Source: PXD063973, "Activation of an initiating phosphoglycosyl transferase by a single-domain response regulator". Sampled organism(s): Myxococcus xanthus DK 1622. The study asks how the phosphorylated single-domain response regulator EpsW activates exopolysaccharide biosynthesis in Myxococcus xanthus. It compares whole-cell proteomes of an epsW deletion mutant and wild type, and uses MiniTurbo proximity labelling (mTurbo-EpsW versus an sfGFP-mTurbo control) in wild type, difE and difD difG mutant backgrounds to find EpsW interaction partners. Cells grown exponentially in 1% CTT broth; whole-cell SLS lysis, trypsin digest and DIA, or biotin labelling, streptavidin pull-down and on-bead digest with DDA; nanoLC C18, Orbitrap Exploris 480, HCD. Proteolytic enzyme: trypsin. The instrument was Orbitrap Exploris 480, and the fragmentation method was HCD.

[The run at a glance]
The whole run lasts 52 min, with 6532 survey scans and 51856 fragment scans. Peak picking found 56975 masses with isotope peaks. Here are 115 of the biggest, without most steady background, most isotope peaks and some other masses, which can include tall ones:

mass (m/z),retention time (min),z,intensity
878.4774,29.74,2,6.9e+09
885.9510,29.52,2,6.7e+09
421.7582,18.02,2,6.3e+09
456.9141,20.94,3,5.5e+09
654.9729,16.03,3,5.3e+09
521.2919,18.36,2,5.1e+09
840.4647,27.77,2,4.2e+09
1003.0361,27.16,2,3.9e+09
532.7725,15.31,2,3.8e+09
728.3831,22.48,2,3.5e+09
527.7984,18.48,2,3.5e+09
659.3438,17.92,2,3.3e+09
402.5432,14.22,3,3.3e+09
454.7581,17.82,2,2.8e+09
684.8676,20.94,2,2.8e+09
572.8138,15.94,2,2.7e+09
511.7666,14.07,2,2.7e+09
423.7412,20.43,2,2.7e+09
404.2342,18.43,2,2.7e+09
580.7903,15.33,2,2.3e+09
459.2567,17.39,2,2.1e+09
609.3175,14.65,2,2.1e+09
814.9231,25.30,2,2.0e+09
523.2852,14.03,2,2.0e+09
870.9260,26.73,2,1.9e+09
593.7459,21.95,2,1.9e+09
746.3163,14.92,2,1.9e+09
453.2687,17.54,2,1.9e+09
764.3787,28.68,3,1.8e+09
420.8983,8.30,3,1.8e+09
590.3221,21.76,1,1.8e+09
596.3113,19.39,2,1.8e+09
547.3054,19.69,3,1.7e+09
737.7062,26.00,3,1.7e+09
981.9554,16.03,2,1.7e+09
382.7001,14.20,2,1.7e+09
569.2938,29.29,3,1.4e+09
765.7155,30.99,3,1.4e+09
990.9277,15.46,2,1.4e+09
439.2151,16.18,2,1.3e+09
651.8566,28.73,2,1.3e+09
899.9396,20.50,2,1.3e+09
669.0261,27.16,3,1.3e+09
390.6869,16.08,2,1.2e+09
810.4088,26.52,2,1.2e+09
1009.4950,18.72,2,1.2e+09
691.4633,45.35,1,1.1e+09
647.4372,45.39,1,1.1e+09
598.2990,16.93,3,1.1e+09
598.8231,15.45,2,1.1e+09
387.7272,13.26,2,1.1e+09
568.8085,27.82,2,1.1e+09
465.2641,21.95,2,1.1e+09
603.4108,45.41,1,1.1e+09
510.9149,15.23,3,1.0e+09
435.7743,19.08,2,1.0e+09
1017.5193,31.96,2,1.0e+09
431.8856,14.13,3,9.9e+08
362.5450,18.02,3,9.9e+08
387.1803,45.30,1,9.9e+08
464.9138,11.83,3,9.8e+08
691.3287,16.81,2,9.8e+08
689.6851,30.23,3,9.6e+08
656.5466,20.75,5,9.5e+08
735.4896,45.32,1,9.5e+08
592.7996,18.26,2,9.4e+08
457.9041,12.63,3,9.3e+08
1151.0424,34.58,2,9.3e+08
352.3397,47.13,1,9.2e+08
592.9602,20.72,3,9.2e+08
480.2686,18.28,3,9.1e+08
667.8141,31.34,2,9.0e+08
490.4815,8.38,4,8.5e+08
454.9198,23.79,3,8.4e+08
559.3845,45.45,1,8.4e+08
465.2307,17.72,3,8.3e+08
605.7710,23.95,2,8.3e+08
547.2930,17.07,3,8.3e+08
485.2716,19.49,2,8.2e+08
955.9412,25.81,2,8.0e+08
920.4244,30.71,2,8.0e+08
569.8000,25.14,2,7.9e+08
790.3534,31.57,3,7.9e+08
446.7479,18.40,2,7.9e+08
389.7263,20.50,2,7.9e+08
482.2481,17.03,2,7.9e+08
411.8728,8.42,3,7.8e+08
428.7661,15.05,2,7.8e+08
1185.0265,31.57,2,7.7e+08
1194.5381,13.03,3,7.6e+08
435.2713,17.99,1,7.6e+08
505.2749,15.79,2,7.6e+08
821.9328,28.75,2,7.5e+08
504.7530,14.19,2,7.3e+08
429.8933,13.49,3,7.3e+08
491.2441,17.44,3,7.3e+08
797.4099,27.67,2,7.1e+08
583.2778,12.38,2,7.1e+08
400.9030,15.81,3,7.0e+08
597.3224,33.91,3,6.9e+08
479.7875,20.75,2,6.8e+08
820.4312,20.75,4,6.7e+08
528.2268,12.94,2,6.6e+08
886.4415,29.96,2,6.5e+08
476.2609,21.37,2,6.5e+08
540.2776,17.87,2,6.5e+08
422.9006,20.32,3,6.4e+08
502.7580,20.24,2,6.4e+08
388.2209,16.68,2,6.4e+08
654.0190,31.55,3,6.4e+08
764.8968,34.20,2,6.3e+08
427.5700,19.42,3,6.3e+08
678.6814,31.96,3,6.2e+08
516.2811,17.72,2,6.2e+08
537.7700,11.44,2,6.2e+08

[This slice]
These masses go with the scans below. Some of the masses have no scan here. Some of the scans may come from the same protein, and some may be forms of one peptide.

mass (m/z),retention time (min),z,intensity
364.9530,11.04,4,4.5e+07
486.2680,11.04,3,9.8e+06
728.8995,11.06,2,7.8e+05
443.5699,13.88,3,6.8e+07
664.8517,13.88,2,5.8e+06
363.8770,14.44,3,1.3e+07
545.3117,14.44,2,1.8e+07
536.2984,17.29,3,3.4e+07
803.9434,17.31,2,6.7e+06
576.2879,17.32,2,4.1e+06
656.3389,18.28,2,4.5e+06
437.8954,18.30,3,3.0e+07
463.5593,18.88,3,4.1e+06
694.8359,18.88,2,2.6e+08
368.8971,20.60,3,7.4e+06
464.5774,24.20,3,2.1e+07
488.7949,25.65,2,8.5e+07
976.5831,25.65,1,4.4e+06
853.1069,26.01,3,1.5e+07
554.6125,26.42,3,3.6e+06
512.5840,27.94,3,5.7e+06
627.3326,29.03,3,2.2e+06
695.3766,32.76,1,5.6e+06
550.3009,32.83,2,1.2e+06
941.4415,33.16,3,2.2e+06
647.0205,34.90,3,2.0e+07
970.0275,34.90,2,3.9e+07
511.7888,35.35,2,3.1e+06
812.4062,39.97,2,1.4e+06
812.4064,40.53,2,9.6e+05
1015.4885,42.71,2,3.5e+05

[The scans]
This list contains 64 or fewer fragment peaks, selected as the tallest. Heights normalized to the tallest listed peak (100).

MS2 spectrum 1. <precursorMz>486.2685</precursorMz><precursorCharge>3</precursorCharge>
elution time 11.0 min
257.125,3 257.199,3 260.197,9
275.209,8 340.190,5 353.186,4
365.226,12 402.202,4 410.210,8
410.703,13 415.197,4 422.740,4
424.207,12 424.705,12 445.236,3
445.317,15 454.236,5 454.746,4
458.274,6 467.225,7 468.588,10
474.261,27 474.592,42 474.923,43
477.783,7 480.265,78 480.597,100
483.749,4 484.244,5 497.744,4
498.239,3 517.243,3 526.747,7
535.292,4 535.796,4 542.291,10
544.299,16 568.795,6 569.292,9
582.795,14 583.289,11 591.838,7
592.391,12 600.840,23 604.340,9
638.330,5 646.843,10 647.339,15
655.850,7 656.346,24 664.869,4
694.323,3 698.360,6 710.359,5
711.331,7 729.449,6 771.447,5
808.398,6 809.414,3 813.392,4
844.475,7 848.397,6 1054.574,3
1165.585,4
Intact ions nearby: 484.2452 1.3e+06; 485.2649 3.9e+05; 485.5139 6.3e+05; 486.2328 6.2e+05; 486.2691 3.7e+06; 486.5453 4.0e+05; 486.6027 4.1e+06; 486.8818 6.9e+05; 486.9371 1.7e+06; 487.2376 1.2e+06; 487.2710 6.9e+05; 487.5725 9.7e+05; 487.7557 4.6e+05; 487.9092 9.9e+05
Matched peaks:
* 275.209 = y2
* 445.317 = y4
* 592.391 = y5
* 729.449 = y6
* 365.226 = y6(2+)
* 844.475 = y7
* 422.740 = y7(2+)
* 544.299 = y9(2+)
* 600.840 = y10(2+)
* 664.869 = y11(2+)
* 257.125 = b2
* 655.850 = b11(2+)
* 257.199 = y2-H2O
* 477.783 = y8-H2O(2+)
* 535.292 = y9-H2O(2+)
* 591.838 = y10-H2O(2+)
* 656.346 = y11-NH3(2+)
* 353.186 = b3-NH3
* 467.225 = b4-H2O
* 710.359 = b6-H2O
* 711.331 = b6-NH3
* 848.397 = b7-NH3
* 424.207 = b7-H2O(2+)
* 424.705 = b7-NH3(2+)
* 497.744 = b8-H2O(2+)
* 498.239 = b8-NH3(2+)
* 526.747 = b9-NH3(2+)
* 1165.585 = b10-NH3
* 582.795 = b10-H2O(2+)
* 583.289 = b10-NH3(2+)
* 646.843 = b11-H2O(2+)
* 647.339 = b11-NH3(2+)
* 480.265 = parent-H2O(3+)
* 480.597 = parent-NH3(3+)
* 535.796 = y9-H2O(2+) 13C
Leading candidate: QQLDKDHFGIKK - 99%

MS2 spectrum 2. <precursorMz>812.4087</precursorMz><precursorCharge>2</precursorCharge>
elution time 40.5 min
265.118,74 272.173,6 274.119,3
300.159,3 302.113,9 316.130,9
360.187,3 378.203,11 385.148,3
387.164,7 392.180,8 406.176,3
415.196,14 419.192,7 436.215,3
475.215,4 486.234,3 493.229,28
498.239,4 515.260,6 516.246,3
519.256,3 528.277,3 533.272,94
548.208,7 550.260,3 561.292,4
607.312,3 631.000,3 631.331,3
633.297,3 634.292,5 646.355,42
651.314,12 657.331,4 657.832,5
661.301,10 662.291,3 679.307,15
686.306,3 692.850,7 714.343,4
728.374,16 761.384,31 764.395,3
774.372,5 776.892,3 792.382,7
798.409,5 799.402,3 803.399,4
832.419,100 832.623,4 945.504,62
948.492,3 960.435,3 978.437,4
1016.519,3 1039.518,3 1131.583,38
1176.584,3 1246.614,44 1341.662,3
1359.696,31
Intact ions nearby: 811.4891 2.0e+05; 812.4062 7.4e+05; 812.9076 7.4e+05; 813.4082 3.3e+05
Matched peaks:
* 436.215 = y3
* 533.272 = y4
* 646.355 = y5
* 761.384 = y6
* 832.419 = y7
* 945.504 = y8
* 1131.583 = y9
* 1246.614 = y10
* 1359.696 = y11
* 265.118 = b2
* 378.203 = b3
* 493.229 = b4
* 679.307 = b5
* 419.192 = y3-NH3
* 515.260 = y4-H2O
* 516.246 = y4-NH3
* 475.215 = b4-H2O
* 661.301 = b5-H2O
* 651.314 = a5
* 803.399 = parent-H2O(2+)
* 274.119 = int DW-CO
* 302.113 = int DW
* 316.130 = int PW(+31.99)
* 387.164 = int PW(+31.99)A
* 392.180 = int YLD
* 415.196 = int LDW
* 486.234 = int DWIA
Leading candidate: TYLDWIADLPW(+31.99)AK - 90%

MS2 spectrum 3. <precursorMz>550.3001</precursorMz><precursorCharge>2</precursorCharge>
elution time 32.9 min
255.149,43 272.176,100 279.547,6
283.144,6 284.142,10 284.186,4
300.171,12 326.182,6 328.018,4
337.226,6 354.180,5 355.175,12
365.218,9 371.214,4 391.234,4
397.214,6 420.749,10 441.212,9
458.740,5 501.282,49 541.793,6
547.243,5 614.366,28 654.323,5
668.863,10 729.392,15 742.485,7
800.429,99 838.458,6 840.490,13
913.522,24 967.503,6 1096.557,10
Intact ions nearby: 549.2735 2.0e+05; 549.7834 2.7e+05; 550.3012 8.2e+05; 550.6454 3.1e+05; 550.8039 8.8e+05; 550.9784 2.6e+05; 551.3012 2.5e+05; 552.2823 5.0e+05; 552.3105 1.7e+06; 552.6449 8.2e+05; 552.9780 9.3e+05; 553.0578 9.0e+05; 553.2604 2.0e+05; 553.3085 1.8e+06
Matched peaks:
* 501.282 = y4
* 614.366 = y5
* 729.392 = y6
* 800.429 = y7
* 913.522 = y8
* 300.171 = b2
* 371.214 = b3
* 272.176 = a2
* 541.793 = parent-NH3(2+)
* 284.142 = int PW
* 355.175 = int PWA
Leading candidate: WIADLPWAK - 99%

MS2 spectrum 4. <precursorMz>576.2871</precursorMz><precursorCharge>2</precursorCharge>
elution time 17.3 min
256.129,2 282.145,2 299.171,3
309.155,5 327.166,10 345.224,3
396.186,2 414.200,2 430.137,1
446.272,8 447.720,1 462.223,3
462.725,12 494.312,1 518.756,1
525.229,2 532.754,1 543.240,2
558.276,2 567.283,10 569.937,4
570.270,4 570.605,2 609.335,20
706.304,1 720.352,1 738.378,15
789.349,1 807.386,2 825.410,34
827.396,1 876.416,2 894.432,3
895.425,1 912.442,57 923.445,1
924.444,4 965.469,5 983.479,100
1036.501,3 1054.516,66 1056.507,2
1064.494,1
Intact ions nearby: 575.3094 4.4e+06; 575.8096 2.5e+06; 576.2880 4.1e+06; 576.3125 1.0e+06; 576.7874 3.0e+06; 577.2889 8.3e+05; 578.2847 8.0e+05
Matched peaks:
* 345.224 = y3
* 446.272 = y4
* 609.335 = y5
* 738.378 = y6
* 825.410 = y7
* 912.442 = y8
* 983.479 = y9
* 1054.516 = y10
* 327.166 = b4
* 414.200 = b5
* 543.240 = b6
* 706.304 = b7
* 894.432 = y8-H2O
* 447.720 = y8-H2O(2+)
* 965.469 = y9-H2O
* 1036.501 = y10-H2O
* 518.756 = y10-H2O(2+)
* 309.155 = b4-H2O
* 396.186 = b5-H2O
* 525.229 = b6-H2O
* 299.171 = a4
* 567.283 = parent-H2O(2+)
Leading candidate: PAASSEYTVAR - 99%

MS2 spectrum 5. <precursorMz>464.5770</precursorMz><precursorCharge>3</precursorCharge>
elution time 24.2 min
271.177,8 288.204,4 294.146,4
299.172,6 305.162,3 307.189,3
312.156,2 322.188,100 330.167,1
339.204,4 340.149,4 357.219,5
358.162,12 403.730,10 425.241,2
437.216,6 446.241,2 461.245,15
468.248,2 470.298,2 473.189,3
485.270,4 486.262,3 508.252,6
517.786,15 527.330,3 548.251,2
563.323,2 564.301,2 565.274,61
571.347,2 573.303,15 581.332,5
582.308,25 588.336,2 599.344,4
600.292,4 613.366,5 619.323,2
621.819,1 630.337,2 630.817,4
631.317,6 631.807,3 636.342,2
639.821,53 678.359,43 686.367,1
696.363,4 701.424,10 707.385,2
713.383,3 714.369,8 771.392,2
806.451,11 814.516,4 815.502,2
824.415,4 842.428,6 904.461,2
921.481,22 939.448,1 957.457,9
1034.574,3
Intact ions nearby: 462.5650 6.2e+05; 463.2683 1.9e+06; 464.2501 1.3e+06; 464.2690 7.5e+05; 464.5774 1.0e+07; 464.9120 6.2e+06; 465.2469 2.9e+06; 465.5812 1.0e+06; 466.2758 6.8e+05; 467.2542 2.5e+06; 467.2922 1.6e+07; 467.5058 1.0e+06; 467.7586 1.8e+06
Matched peaks:
* 322.188 = y2
* 437.216 = y3
* 508.252 = y4
* 565.274 = y5
* 678.359 = y6
* 806.451 = y7
* 403.730 = y7(2+)
* 921.481 = y8
* 461.245 = y8(2+)
* 1034.574 = y9
* 517.786 = y9(2+)
* 582.308 = y10(2+)
* 639.821 = y11(2+)
* 358.162 = b3
* 714.369 = b6
* 305.162 = y2-NH3
* 548.251 = y5-NH3
* 904.461 = y8-NH3
* 573.303 = y10-H2O(2+)
* 630.817 = y11-H2O(2+)
* 340.149 = b3-H2O
* 696.363 = b6-H2O
* 330.167 = a3
* 470.298 = int IDKL
* 473.189 = int DEID
Leading candidate: LDEIDKLGADFR - 99%

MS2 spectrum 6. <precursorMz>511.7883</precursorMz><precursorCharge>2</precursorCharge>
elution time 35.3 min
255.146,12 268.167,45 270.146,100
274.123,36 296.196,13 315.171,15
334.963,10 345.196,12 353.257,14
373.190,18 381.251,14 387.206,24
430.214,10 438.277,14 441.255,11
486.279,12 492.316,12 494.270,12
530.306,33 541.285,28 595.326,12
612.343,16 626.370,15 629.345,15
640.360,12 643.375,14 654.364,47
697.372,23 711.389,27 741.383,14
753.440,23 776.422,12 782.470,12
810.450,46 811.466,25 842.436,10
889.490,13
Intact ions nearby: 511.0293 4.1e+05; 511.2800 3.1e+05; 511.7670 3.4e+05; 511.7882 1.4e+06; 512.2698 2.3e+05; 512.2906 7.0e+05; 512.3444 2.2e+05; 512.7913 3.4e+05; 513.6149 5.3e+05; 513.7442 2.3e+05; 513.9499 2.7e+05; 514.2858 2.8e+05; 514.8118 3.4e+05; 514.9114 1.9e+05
Matched peaks:
* 270.146 = y3
* 268.167 = b3
* 381.251 = b4
* 541.285 = b5
* 654.364 = b6
* 753.440 = b7
* 810.450 = b8
* 889.490 = b9-H2O
* 353.257 = a4
* 626.370 = a6
* 274.123 = int LC(+57.02)
* 373.190 = int C(+57.02)LV
* 387.206 = int ILC(+57.02)
* 430.214 = int C(+57.02)LVG
* 486.279 = int LC(+57.02)LV
Leading candidate: GPILC(+57.02)LVGPP - 99%

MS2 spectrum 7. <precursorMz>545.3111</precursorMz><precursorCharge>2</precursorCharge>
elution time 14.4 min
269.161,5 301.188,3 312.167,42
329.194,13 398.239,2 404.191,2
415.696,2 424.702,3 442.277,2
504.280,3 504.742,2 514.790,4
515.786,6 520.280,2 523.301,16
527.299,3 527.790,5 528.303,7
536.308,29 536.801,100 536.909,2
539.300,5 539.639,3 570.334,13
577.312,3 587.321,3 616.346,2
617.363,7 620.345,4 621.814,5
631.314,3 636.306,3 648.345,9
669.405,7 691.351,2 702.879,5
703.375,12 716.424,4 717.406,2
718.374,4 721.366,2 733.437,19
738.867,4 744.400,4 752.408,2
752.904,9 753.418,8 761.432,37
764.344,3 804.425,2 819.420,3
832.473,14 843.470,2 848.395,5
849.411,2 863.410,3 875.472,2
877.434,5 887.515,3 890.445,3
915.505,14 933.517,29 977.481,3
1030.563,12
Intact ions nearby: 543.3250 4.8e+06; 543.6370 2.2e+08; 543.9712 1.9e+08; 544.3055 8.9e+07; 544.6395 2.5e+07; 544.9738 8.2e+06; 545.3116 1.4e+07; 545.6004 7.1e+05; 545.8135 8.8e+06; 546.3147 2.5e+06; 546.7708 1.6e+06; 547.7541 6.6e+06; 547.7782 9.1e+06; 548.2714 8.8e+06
Matched peaks:
* 329.194 = y3
* 442.277 = y4
* 570.334 = y6
* 669.405 = y7
* 832.473 = y8
* 933.517 = y9
* 577.312 = b5
* 648.345 = b6
* 761.432 = b7
* 915.505 = b9
* 312.167 = y3-NH3
* 404.191 = b3-NH3
* 744.400 = b7-NH3
* 733.437 = a7
* 887.515 = a9
* 536.308 = parent-H2O(2+)
* 536.801 = parent-NH3(2+)
Leading candidate: RTYVGALPGR - 99%

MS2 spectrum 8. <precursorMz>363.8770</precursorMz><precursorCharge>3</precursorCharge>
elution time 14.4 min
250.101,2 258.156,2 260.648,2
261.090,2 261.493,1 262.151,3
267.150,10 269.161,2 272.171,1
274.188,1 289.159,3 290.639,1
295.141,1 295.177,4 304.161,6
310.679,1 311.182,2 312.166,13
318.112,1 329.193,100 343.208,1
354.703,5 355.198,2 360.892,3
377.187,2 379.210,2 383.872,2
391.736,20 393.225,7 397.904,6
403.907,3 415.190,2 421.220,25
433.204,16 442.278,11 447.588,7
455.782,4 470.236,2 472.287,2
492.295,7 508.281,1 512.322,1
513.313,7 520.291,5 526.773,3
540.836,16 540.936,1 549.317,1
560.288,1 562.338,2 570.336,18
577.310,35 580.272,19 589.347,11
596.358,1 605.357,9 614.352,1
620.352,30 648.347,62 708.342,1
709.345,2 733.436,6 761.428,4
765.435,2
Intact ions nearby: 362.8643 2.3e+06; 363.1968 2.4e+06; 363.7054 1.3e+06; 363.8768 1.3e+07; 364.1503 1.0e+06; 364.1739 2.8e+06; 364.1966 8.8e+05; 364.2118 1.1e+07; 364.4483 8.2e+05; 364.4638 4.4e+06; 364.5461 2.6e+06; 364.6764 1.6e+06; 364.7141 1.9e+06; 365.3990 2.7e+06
Same neutral mass as scan 7, in a different charge state and at about the same time. The peaks in common include scan 7's b5, b6, b7, y3, y4 and y6.
Matched peaks:
* 329.193 = y3
* 442.278 = y4
* 513.313 = y5
* 570.336 = y6
* 258.156 = b2
* 421.220 = b3
* 520.291 = b4
* 260.648 = b4(2+)
* 577.310 = b5
* 289.159 = b5(2+)
* 648.347 = b6
* 761.428 = b7
* 311.182 = y3-H2O
* 312.166 = y3-NH3
* 560.288 = b5-NH3
* 393.225 = a3
* 492.295 = a4
* 549.317 = a5
* 620.352 = a6
* 733.436 = a7
Leading candidate: RTYVGALPGR - 99%

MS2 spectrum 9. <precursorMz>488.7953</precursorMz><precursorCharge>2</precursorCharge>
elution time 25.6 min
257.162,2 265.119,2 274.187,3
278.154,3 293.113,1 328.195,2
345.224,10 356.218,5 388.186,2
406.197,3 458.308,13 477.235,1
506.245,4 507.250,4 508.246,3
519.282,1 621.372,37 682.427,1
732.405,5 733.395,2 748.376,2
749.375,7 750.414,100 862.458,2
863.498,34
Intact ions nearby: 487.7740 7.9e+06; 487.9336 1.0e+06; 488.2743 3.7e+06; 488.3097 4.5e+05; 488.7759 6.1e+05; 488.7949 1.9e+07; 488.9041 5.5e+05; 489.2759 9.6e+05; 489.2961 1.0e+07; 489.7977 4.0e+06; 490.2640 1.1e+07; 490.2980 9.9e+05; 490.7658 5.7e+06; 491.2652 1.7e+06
Matched peaks:
* 274.187 = y2
* 345.224 = y3
* 458.308 = y4
* 621.372 = y5
* 750.414 = y6
* 863.498 = y7
* 356.218 = b3
* 519.282 = b4
* 257.162 = y2-NH3
* 328.195 = y3-NH3
* 732.405 = y6-H2O
* 265.119 = int EY-CO
* 293.113 = int EY
* 388.186 = int LEY-H2O
* 406.197 = int LEY
* 477.235 = int EYLA
Leading candidate: ILEYLAVR - 99%

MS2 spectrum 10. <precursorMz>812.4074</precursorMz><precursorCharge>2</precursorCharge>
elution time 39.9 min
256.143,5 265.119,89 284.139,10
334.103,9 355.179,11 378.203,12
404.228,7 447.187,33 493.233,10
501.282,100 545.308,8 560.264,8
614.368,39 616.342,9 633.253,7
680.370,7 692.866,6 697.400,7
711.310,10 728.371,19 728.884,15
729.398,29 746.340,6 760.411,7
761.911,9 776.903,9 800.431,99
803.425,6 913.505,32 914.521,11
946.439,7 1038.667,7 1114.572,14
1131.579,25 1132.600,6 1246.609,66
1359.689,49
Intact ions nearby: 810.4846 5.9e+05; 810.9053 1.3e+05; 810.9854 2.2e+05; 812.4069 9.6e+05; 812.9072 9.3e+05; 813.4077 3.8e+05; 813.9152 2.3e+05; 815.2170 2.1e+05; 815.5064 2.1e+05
The same precursor as scan 2. A modification may sit on another residue here, which would move the fragments between the two sites. Shared peaks include that scan's b2, b3, b4, y9, y10 and y11.
Matched peaks:
* 404.228 = y3
* 501.282 = y4
* 614.368 = y5
* 729.398 = y6
* 800.431 = y7
* 913.505 = y8
* 1131.579 = y9
* 1246.609 = y10
* 1359.689 = y11
* 265.119 = b2
* 378.203 = b3
* 493.233 = b4
* 711.310 = b5
* 1114.572 = y9-NH3
* 256.143 = int PW-CO
* 284.139 = int PW
* 334.103 = int DW(+31.99)
* 355.179 = int PWA
* 447.187 = int LDW(+31.99)
Leading candidate: TYLDW(+31.99)IADLPWAK - 90%

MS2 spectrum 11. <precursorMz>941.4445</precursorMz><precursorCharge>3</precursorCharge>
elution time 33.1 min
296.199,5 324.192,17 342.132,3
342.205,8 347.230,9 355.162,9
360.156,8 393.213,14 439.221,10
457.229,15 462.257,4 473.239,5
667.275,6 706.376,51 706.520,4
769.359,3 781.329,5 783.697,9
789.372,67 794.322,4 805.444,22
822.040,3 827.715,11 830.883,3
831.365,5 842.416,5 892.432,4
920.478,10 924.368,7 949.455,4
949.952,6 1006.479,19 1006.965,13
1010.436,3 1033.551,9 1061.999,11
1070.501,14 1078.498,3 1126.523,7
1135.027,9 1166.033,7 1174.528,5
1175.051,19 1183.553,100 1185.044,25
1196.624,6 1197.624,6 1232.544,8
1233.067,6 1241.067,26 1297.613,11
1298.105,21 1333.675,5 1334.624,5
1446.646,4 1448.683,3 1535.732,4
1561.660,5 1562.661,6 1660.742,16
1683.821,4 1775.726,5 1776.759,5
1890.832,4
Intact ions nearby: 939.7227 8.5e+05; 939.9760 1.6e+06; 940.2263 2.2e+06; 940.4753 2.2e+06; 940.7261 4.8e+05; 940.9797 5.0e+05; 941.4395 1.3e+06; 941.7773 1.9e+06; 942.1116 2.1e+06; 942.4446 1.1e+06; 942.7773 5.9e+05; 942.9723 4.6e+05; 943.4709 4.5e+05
Matched peaks:
* 347.230 = y3
* 462.257 = y4
* 706.376 = y6
* 805.444 = y7
* 920.478 = y8
* 1033.551 = y9
* 1196.624 = y10
* 1333.675 = y11
* 1535.732 = y13
* 892.432 = y15(2+)
* 949.455 = y16(2+)
* 1006.479 = y17(2+)
* 1070.501 = y18(2+)
* 1135.027 = y19(2+)
* 1183.553 = y20(2+)
* 1241.067 = y21(2+)
* 827.715 = y21(3+)
* 1297.613 = y22(2+)
* 342.205 = b3
* 457.229 = b4
* 1061.999 = y18-NH3(2+)
* 1126.523 = y19-NH3(2+)
* 1174.528 = y20-H2O(2+)
* 1175.051 = y20-NH3(2+)
* 1232.544 = y21-NH3(2+)
* 324.192 = b3-H2O
* 439.221 = b4-H2O
* 342.132 = int DPE
* 355.162 = int PEQ
* 360.156 = int PFD
* 473.239 = int PFDL
* 949.952 = y16(2+) 13C
* 1197.624 = y10 13C
* 1298.105 = y22(2+) 13C
Leading candidate: EVLDPEQNNTFSDHYLDVPFDLSK - 99%

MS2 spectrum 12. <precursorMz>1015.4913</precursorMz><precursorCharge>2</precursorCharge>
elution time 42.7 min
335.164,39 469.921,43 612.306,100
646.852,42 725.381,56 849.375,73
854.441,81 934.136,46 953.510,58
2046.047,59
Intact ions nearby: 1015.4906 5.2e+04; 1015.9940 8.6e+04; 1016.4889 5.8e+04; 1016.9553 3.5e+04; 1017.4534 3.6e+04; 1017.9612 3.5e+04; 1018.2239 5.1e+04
Matched peaks:
* 849.375 = y7
* 612.306 = b7
* 725.381 = b8
* 854.441 = b9
* 953.510 = b10
Leading candidate: GDPSAALLEVLDPEQNNTF - 90%

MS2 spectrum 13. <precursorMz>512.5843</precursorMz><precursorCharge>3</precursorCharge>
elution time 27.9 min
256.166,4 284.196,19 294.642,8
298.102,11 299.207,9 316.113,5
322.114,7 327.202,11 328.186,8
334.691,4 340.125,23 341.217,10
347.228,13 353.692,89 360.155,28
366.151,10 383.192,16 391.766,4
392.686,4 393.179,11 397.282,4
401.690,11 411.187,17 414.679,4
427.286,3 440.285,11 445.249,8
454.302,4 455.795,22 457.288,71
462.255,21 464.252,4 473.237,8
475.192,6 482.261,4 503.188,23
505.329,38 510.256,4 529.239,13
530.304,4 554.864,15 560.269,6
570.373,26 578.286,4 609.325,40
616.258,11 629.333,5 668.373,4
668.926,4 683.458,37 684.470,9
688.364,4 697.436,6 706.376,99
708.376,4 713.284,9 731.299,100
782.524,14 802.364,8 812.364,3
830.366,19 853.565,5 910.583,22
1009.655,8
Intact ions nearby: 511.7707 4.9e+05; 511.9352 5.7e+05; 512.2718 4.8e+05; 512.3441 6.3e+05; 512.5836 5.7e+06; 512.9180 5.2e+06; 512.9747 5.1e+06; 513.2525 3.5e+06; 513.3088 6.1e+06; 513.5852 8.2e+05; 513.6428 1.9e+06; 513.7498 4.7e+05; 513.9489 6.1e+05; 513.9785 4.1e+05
Compared with scan 11, this peptide measures about 1286.58 Da lighter. Shared peaks include scan 11's y3, y4 and y6.
Matched peaks:
* 347.228 = y3
* 462.255 = y4
* 609.325 = y5
* 706.376 = y6
* 353.692 = y6(2+)
* 340.125 = b3
* 503.188 = b4
* 731.299 = b6
* 366.151 = b6(2+)
* 830.366 = b7
* 688.364 = y6-H2O
* 322.114 = b3-H2O
* 713.284 = b6-H2O
* 812.364 = b7-H2O
* 475.192 = a4
* 328.186 = int LDV
* 360.155 = int PFD
* 473.237 = int PFDL
* 529.239 = int DHYL
* 560.269 = int PFDLS
Leading candidate: SDHYLDVPFDLSK - 99%

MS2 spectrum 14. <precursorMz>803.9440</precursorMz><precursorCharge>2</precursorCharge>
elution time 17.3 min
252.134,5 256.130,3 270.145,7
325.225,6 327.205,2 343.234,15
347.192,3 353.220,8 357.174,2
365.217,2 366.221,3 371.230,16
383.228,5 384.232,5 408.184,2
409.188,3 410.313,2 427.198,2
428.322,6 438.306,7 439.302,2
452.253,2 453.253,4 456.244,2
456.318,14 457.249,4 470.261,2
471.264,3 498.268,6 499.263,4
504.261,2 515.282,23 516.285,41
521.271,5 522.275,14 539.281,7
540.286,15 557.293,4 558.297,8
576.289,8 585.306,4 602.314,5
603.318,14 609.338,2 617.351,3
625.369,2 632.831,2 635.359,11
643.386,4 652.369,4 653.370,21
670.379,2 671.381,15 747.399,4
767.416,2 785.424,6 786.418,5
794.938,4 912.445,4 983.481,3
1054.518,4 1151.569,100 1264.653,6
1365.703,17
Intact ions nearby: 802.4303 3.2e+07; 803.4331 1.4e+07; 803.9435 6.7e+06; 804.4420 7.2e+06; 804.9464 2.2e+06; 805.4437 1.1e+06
Against scan 4, the neutral mass is about 455.31 Da heavier. The two peak together, so the shorter may have broken off the longer in the ion source. The peaks in common include scan 4's y5, y8, y9 and y10.
Matched peaks:
* 609.338 = y5
* 912.445 = y8
* 983.481 = y9
* 1054.518 = y10
* 1151.569 = y11
* 576.289 = y11(2+)
* 1264.653 = y12
* 632.831 = y12(2+)
* 1365.703 = y13
* 747.399 = y14(2+)
* 343.234 = b3
* 456.318 = b4
* 325.225 = b3-H2O
* 438.306 = b4-H2O
* 383.228 = b8-NH3(2+)
* 428.322 = a4
* 794.938 = parent-H2O(2+)
* 353.220 = int IPAA
Leading candidate: LKTIPAASSEYTVAR - 99%

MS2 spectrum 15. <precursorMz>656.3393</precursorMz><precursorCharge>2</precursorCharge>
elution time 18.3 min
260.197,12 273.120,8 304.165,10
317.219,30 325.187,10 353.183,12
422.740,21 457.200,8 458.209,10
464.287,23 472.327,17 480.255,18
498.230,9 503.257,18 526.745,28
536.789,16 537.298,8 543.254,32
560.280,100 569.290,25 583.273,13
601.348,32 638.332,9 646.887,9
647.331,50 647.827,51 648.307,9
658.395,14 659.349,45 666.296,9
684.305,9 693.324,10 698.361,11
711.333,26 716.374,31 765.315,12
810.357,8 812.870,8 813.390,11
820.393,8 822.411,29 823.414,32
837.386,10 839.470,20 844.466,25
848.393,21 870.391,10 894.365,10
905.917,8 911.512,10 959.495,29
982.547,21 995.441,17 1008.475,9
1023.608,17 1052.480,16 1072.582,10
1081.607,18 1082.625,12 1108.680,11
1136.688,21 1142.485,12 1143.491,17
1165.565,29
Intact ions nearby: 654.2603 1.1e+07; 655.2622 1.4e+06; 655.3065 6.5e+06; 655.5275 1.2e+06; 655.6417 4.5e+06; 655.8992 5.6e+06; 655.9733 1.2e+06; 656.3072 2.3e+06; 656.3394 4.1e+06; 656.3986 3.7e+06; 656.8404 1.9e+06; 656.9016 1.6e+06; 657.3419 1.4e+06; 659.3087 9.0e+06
Matched peaks:
* 260.197 = y2
* 317.219 = y3
* 464.287 = y4
* 601.348 = y5
* 716.374 = y6
* 844.466 = y7
* 422.740 = y7(2+)
* 959.495 = y8
* 480.255 = y8(2+)
* 1072.582 = y9
* 536.789 = y9(2+)
* 353.183 = b3
* 711.333 = b6
* 848.393 = b7
* 498.230 = b8(2+)
* 1052.480 = b9
* 526.745 = b9(2+)
* 1165.565 = b10
* 698.361 = y6-H2O
* 693.324 = b6-H2O
* 325.187 = a3
* 820.393 = a7
* 647.331 = parent-H2O(2+)
* 647.827 = parent-NH3(2+)
Leading candidate: (-17.03)-QQLDKDHFGIK - 99%

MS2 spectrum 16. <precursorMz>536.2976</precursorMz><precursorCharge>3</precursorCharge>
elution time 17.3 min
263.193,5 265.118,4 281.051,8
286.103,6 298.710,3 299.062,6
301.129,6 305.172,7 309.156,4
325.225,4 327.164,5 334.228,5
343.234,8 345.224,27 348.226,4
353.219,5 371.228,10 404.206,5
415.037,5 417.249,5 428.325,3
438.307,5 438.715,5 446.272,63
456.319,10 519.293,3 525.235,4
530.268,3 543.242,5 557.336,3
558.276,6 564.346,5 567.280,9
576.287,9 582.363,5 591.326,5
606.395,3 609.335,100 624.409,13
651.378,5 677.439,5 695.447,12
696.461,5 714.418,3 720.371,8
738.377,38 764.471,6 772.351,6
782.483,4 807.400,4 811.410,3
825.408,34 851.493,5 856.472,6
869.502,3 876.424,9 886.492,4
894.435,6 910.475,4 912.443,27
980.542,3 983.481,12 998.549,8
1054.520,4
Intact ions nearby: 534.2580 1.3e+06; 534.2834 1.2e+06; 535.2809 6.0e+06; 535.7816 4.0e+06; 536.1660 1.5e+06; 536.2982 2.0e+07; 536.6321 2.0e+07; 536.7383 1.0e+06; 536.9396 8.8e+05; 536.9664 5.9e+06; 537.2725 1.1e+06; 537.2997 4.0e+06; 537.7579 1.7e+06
Same neutral mass as scan 14, at another charge and at about the same time. Shared peaks include that scan's b3, b4, y5, y8, y9, y10 and y11(2+).
Matched peaks:
* 345.224 = y3
* 446.272 = y4
* 609.335 = y5
* 305.172 = y5(2+)
* 738.377 = y6
* 825.408 = y7
* 912.443 = y8
* 983.481 = y9
* 1054.520 = y10
* 576.287 = y11(2+)
* 343.234 = b3
* 456.319 = b4
* 624.409 = b6
* 695.447 = b7
* 348.226 = b7(2+)
* 782.483 = b8
* 869.502 = b9
* 998.549 = b10
* 591.326 = y5-H2O
* 720.371 = y6-H2O
* 807.400 = y7-H2O
* 404.206 = y7-H2O(2+)
* 894.435 = y8-H2O
* 567.280 = y11-H2O(2+)
* 325.225 = b3-H2O
* 438.307 = b4-H2O
* 606.395 = b6-H2O
* 677.439 = b7-H2O
* 764.471 = b8-H2O
* 851.493 = b9-H2O
* 980.542 = b10-H2O
* 428.325 = a4
* 265.118 = int YT
* 327.164 = int PAAS
* 353.219 = int IPAA
* 543.242 = int PAASSE
Leading candidate: LKTIPAASSEYTVAR - 99%

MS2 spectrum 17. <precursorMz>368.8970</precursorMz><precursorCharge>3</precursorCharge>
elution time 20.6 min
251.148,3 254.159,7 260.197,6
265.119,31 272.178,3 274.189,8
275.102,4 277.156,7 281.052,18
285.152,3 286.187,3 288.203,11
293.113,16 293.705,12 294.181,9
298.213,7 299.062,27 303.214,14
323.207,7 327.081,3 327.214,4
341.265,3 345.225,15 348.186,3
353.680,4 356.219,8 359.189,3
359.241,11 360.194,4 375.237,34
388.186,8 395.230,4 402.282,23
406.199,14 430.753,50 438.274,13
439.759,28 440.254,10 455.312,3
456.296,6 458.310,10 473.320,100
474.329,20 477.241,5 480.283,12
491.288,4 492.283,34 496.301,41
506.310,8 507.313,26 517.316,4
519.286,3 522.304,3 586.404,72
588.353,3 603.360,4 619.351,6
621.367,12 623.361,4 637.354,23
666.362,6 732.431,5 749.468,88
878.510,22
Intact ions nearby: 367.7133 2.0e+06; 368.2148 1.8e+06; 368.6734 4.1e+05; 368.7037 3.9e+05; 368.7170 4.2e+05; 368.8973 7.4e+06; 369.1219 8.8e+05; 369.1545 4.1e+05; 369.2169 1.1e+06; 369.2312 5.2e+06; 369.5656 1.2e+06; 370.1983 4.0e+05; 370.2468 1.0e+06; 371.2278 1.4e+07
Against scan 9, the neutral mass is about 128.09 Da heavier. The peaks in common include that scan's b3 and b4. Moved by the same mass: that scan's y2 to 402.282 (y3 here), y3 to 473.320 (y4 here), y4 to 586.404 (y5 here), y5 to 749.468 (y6 here), y6 to 878.510 (y7 here).
Matched peaks:
* 303.214 = y2
* 402.282 = y3
* 473.320 = y4
* 586.404 = y5
* 293.705 = y5(2+)
* 749.468 = y6
* 375.237 = y6(2+)
* 878.510 = y7
* 439.759 = y7(2+)
* 496.301 = y8(2+)
* 356.219 = b3
* 519.286 = b4
* 286.187 = y2-NH3
* 455.312 = y4-H2O
* 456.296 = y4-NH3
* 430.753 = y7-H2O(2+)
* 491.288 = a4
* 265.119 = int EY-CO
* 275.102 = int EY-H2O
* 277.156 = int YL
* 293.113 = int EY
* 327.214 = int AVR
* 388.186 = int LEY-H2O
* 406.199 = int LEY
Leading candidate: ILEYLAVRK - 99%

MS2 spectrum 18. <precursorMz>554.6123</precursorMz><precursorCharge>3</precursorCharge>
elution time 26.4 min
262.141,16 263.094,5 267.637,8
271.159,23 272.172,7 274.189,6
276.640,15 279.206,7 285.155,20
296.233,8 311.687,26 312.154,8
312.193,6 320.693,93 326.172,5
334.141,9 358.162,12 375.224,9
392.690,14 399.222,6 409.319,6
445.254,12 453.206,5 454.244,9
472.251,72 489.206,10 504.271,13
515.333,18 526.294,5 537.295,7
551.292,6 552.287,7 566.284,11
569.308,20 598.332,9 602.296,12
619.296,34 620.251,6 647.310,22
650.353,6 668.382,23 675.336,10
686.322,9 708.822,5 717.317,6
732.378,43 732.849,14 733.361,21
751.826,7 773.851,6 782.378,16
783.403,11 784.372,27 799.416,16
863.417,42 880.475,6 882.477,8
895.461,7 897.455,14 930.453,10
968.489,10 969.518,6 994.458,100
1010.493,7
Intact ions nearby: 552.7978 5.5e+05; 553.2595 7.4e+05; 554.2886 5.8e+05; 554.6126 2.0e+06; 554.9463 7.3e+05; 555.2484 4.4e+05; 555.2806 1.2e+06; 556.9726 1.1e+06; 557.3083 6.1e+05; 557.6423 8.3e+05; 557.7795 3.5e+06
Matched peaks:
* 262.141 = y2
* 375.224 = y3
* 504.271 = y4
* 619.296 = y5
* 732.378 = y6
* 863.417 = y7
* 994.458 = y8
* 472.251 = b5
* 569.308 = b6
* 285.155 = b6(2+)
* 668.382 = b7
* 799.416 = b8
* 930.453 = b9
* 454.244 = b5-H2O
* 551.292 = b6-H2O
* 552.287 = b6-NH3
* 276.640 = b6-NH3(2+)
* 326.172 = b7-NH3(2+)
* 782.378 = b8-NH3
* 358.162 = int LDE
* 489.206 = int MLDE
Leading candidate: AGTKNPVMMLDEIDK - 99%

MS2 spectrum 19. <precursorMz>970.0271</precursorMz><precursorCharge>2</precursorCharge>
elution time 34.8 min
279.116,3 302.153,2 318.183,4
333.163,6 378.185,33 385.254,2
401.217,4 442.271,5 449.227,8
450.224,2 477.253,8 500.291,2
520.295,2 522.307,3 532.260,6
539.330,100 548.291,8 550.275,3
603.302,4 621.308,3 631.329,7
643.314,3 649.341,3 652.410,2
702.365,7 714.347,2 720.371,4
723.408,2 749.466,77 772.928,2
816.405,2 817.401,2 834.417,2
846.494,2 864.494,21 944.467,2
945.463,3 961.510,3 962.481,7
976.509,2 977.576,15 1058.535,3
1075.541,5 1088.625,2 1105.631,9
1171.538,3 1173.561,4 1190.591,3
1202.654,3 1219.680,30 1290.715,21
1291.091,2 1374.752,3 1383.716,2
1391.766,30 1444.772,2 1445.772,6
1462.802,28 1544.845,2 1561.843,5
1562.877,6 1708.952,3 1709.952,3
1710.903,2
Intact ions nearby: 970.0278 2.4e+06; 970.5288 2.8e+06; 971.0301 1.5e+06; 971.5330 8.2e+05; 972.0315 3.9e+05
Matched peaks:
* 385.254 = y3
* 539.330 = y5
* 652.410 = y6
* 749.466 = y7
* 864.494 = y8
* 977.576 = y9
* 1105.631 = y10
* 1219.680 = y11
* 1290.715 = y12
* 1391.766 = y13
* 1462.802 = y14
* 1708.952 = y16
* 378.185 = b3
* 477.253 = b4
* 548.291 = b5
* 649.341 = b6
* 720.371 = b7
* 834.417 = b8
* 962.481 = b9
* 1190.591 = b11
* 522.307 = y5-NH3
* 1202.654 = y11-NH3
* 1374.752 = y13-NH3
* 1445.772 = y14-NH3
* 1544.845 = y15-NH3
* 772.928 = y15-NH3(2+)
* 631.329 = b6-H2O
* 702.365 = b7-H2O
* 816.405 = b8-H2O
* 817.401 = b8-NH3
* 944.467 = b9-H2O
* 1058.535 = b10-NH3
* 1173.561 = b11-NH3
* 520.295 = a5
* 961.510 = parent-NH3(2+)
* 279.116 = int MF
* 318.183 = int FVA
* 1709.952 = y16 13C
Leading candidate: VMFVATANQLDPIPGPLR - 99%

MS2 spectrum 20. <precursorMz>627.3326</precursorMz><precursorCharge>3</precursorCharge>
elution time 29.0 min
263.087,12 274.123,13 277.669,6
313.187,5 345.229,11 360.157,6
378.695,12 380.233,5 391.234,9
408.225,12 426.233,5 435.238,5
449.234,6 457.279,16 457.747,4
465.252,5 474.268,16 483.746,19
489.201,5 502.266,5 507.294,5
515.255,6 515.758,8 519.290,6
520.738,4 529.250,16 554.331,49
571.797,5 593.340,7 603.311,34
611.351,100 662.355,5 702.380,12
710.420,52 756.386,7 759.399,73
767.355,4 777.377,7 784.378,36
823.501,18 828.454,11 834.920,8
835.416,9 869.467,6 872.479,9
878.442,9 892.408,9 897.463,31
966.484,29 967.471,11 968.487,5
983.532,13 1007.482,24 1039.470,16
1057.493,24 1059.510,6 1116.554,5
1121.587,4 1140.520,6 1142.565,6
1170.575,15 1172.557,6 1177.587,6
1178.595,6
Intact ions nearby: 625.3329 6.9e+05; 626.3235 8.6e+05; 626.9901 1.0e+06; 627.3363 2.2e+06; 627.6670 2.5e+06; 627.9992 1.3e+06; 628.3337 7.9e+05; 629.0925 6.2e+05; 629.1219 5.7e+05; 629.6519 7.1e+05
Matched peaks:
* 457.279 = y5
* 554.331 = y6
* 277.669 = y6(2+)
* 611.351 = y7
* 710.420 = y8
* 823.501 = y9
* 983.532 = y10
* 507.294 = y15(3+)
* 784.378 = b7
* 897.463 = b8
* 449.234 = b8(2+)
* 1057.493 = b9
* 529.250 = b9(2+)
* 1170.575 = b10
* 767.355 = b7-NH3
* 520.738 = b9-NH3(2+)
* 756.386 = a7
* 869.467 = a8
* 274.123 = int LC(+57.02)
* 408.225 = int PPGVG
Leading candidate: NDMRGPILC(+57.02)LVGPPGVGK - 90%

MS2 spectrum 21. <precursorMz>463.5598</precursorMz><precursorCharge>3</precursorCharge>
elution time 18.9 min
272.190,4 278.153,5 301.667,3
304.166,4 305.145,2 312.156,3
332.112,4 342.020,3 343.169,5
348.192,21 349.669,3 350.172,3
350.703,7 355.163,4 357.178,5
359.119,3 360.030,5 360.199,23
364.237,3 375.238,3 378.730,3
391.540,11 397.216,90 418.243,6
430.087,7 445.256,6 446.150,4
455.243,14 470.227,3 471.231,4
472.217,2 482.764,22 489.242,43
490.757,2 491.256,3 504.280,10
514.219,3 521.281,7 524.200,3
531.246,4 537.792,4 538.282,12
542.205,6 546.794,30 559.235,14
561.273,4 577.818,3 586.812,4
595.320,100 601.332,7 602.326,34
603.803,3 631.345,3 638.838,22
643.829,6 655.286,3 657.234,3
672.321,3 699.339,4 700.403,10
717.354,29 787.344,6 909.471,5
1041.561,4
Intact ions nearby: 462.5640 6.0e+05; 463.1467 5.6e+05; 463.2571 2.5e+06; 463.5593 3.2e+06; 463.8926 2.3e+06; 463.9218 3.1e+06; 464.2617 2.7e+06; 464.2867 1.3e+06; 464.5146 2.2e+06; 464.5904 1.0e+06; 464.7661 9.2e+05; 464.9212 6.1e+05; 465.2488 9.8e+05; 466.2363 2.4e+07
Matched peaks:
* 360.199 = y3
* 489.242 = y4
* 602.326 = y5
* 301.667 = y5(2+)
* 717.354 = y6
* 559.235 = b5
* 672.321 = b6
* 787.344 = b7
* 343.169 = y3-NH3
* 471.231 = y4-H2O
* 472.217 = y4-NH3
* 699.339 = y6-H2O
* 350.172 = y6-H2O(2+)
* 312.156 = b3-H2O
* 542.205 = b5-NH3
* 332.112 = int SED
* 357.178 = int IEN
* 359.119 = int EDN
* 446.150 = int SEDN
Leading candidate: ISEDNLDIENAR - 45% or LSEDNLDIENAR - 45%

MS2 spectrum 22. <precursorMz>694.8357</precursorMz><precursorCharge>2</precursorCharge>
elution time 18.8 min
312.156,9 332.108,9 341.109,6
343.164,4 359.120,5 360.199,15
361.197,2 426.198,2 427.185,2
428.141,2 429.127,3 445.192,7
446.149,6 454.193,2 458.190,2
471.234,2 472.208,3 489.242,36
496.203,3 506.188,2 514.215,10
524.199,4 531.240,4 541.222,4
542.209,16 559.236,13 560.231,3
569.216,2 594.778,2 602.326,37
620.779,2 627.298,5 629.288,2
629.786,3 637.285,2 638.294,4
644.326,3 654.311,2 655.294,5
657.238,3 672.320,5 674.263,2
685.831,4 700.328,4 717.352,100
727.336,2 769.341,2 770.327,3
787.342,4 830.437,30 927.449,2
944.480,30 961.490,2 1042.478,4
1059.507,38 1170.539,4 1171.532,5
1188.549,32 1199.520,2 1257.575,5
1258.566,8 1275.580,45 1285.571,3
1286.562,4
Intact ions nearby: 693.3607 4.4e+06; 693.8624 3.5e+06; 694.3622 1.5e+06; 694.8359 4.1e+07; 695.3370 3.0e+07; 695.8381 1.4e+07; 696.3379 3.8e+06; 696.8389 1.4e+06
Matched peaks:
* 360.199 = y3
* 489.242 = y4
* 602.326 = y5
* 717.352 = y6
* 830.437 = y7
* 944.480 = y8
* 1059.507 = y9
* 1188.549 = y10
* 594.778 = y10(2+)
* 1275.580 = y11
* 638.294 = y11(2+)
* 445.192 = b4
* 559.236 = b5
* 672.320 = b6
* 787.342 = b7
* 471.234 = y4-H2O
* 700.328 = y6-NH3
* 927.449 = y8-NH3
* 1042.478 = y9-NH3
* 1170.539 = y10-H2O
* 1171.532 = y10-NH3
* 1257.575 = y11-H2O
* 1258.566 = y11-NH3
* 629.288 = y11-H2O(2+)
* 629.786 = y11-NH3(2+)
* 312.156 = b3-H2O
* 427.185 = b4-H2O
* 541.222 = b5-H2O
* 542.209 = b5-NH3
* 654.311 = b6-H2O
* 655.294 = b6-NH3
* 769.341 = b7-H2O
* 770.327 = b7-NH3
* 531.240 = a5
* 644.326 = a6
* 685.831 = parent-H2O(2+)
* 332.108 = int SED
* 341.109 = int EDN-H2O
* 343.164 = int DNL
* 359.120 = int EDN
* 446.149 = int SEDN
* 458.190 = int DNLD
Leading candidate: ISEDNLDIENAR - 50% or LSEDNLDIENAR - 50%

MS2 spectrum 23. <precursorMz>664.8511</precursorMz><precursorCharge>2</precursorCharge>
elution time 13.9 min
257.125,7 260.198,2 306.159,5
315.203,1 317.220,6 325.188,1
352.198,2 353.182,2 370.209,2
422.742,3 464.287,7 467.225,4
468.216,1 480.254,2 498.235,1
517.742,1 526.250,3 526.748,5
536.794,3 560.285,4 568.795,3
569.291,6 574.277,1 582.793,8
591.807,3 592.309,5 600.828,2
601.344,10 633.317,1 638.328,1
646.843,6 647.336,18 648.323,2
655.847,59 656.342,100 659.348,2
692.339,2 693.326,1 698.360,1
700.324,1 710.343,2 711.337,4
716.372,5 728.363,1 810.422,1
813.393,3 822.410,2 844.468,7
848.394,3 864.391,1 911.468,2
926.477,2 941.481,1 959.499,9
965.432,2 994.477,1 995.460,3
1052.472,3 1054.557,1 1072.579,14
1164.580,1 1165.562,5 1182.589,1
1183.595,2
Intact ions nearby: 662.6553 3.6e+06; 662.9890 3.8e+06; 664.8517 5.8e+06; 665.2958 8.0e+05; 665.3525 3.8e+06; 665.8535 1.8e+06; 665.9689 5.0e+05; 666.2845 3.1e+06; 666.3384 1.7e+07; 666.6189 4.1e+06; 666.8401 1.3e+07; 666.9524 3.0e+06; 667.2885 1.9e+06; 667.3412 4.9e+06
Relative to scan 15, the neutral mass is about 17.02 Da heavier. Recurring here: that scan's y5, y6, y7, y7(2+), y8, y8(2+), y9 and y9(2+). Shifted by that mass: that scan's b3 to 370.209, b6 to 728.363, b10 to 1182.589.
Matched peaks:
* 260.198 = y2
* 317.220 = y3
* 464.287 = y4
* 601.344 = y5
* 716.372 = y6
* 844.468 = y7
* 422.742 = y7(2+)
* 959.499 = y8
* 480.254 = y8(2+)
* 1072.579 = y9
* 536.794 = y9(2+)
* 600.828 = y10(2+)
* 257.125 = b2
* 370.209 = b3
* 728.363 = b6
* 1182.589 = b10
* 591.807 = b10(2+)
* 698.360 = y6-H2O
* 941.481 = y8-H2O
* 1054.557 = y9-H2O
* 1183.595 = y10-NH3
* 592.309 = y10-NH3(2+)
* 352.198 = b3-H2O
* 353.182 = b3-NH3
* 467.225 = b4-H2O
* 468.216 = b4-NH3
* 710.343 = b6-H2O
* 711.337 = b6-NH3
* 848.394 = b7-NH3
* 994.477 = b8-H2O
* 995.460 = b8-NH3
* 498.235 = b8-NH3(2+)
* 1052.472 = b9-NH3
* 526.250 = b9-H2O(2+)
* 526.748 = b9-NH3(2+)
* 1164.580 = b10-H2O
* 1165.562 = b10-NH3
* 582.793 = b10-H2O(2+)
* 655.847 = parent-H2O(2+)
* 656.342 = parent-NH3(2+)
Leading candidate: QQLDKDHFGIK - 99%

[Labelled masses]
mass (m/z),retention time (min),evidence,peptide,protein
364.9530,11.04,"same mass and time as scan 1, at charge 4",QQLDKDHFGIKK,lon2
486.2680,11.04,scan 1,QQLDKDHFGIKK,lon2
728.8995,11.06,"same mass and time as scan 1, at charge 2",QQLDKDHFGIKK,lon2
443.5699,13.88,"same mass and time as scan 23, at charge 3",QQLDKDHFGIK,lon2
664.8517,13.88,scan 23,QQLDKDHFGIK,lon2
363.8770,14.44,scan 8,RTYVGALPGR,lon2
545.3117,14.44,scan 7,RTYVGALPGR,lon2
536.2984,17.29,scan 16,LKTIPAASSEYTVAR,lon2
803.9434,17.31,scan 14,LKTIPAASSEYTVAR,lon2
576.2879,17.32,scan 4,PAASSEYTVAR,lon2
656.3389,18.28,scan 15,(-17.03)-QQLDKDHFGIK,lon2
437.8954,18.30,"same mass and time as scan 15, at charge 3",(-17.03)-QQLDKDHFGIK,lon2
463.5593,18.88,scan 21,ISEDNLDIENAR (I or L uncertain),lon2
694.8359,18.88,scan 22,ISEDNLDIENAR (I or L uncertain),lon2
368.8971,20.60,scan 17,ILEYLAVRK,lon2
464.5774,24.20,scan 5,LDEIDKLGADFR,lon2
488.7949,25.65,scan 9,ILEYLAVR,lon2
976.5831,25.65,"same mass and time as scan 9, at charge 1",ILEYLAVR,lon2
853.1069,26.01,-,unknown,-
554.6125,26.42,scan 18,AGTKNPVMMLDEIDK,lon2
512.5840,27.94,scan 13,SDHYLDVPFDLSK,lon2
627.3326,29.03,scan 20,NDMRGPILC(+57.02)LVGPPGVGK,lon2
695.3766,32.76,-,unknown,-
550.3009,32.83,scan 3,WIADLPWAK,lon2
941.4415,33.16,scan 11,EVLDPEQNNTFSDHYLDVPFDLSK,lon2
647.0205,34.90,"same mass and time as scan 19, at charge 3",VMFVATANQLDPIPGPLR,lon2
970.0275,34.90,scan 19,VMFVATANQLDPIPGPLR,lon2
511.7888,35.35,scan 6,GPILC(+57.02)LVGPP,lon2
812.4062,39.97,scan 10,TYLDW(+31.99)IADLPWAK,lon2
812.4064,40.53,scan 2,TYLDWIADLPW(+31.99)AK,lon2
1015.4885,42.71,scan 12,GDPSAALLEVLDPEQNNTF,lon2

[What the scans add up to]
- Scans 1, 2, 3, 4, 5, 6, 7, 8, 9, 10, 11, 12, 13, 14, 15, 16, 17, 18, 19, 20, 21, 22 and 23: 18 peptides of Lon protease 2 (lon2, P36774). These scans cover residues 301-352, 357-365, 368-385, 419-428 and 436-506 of its 827 residues.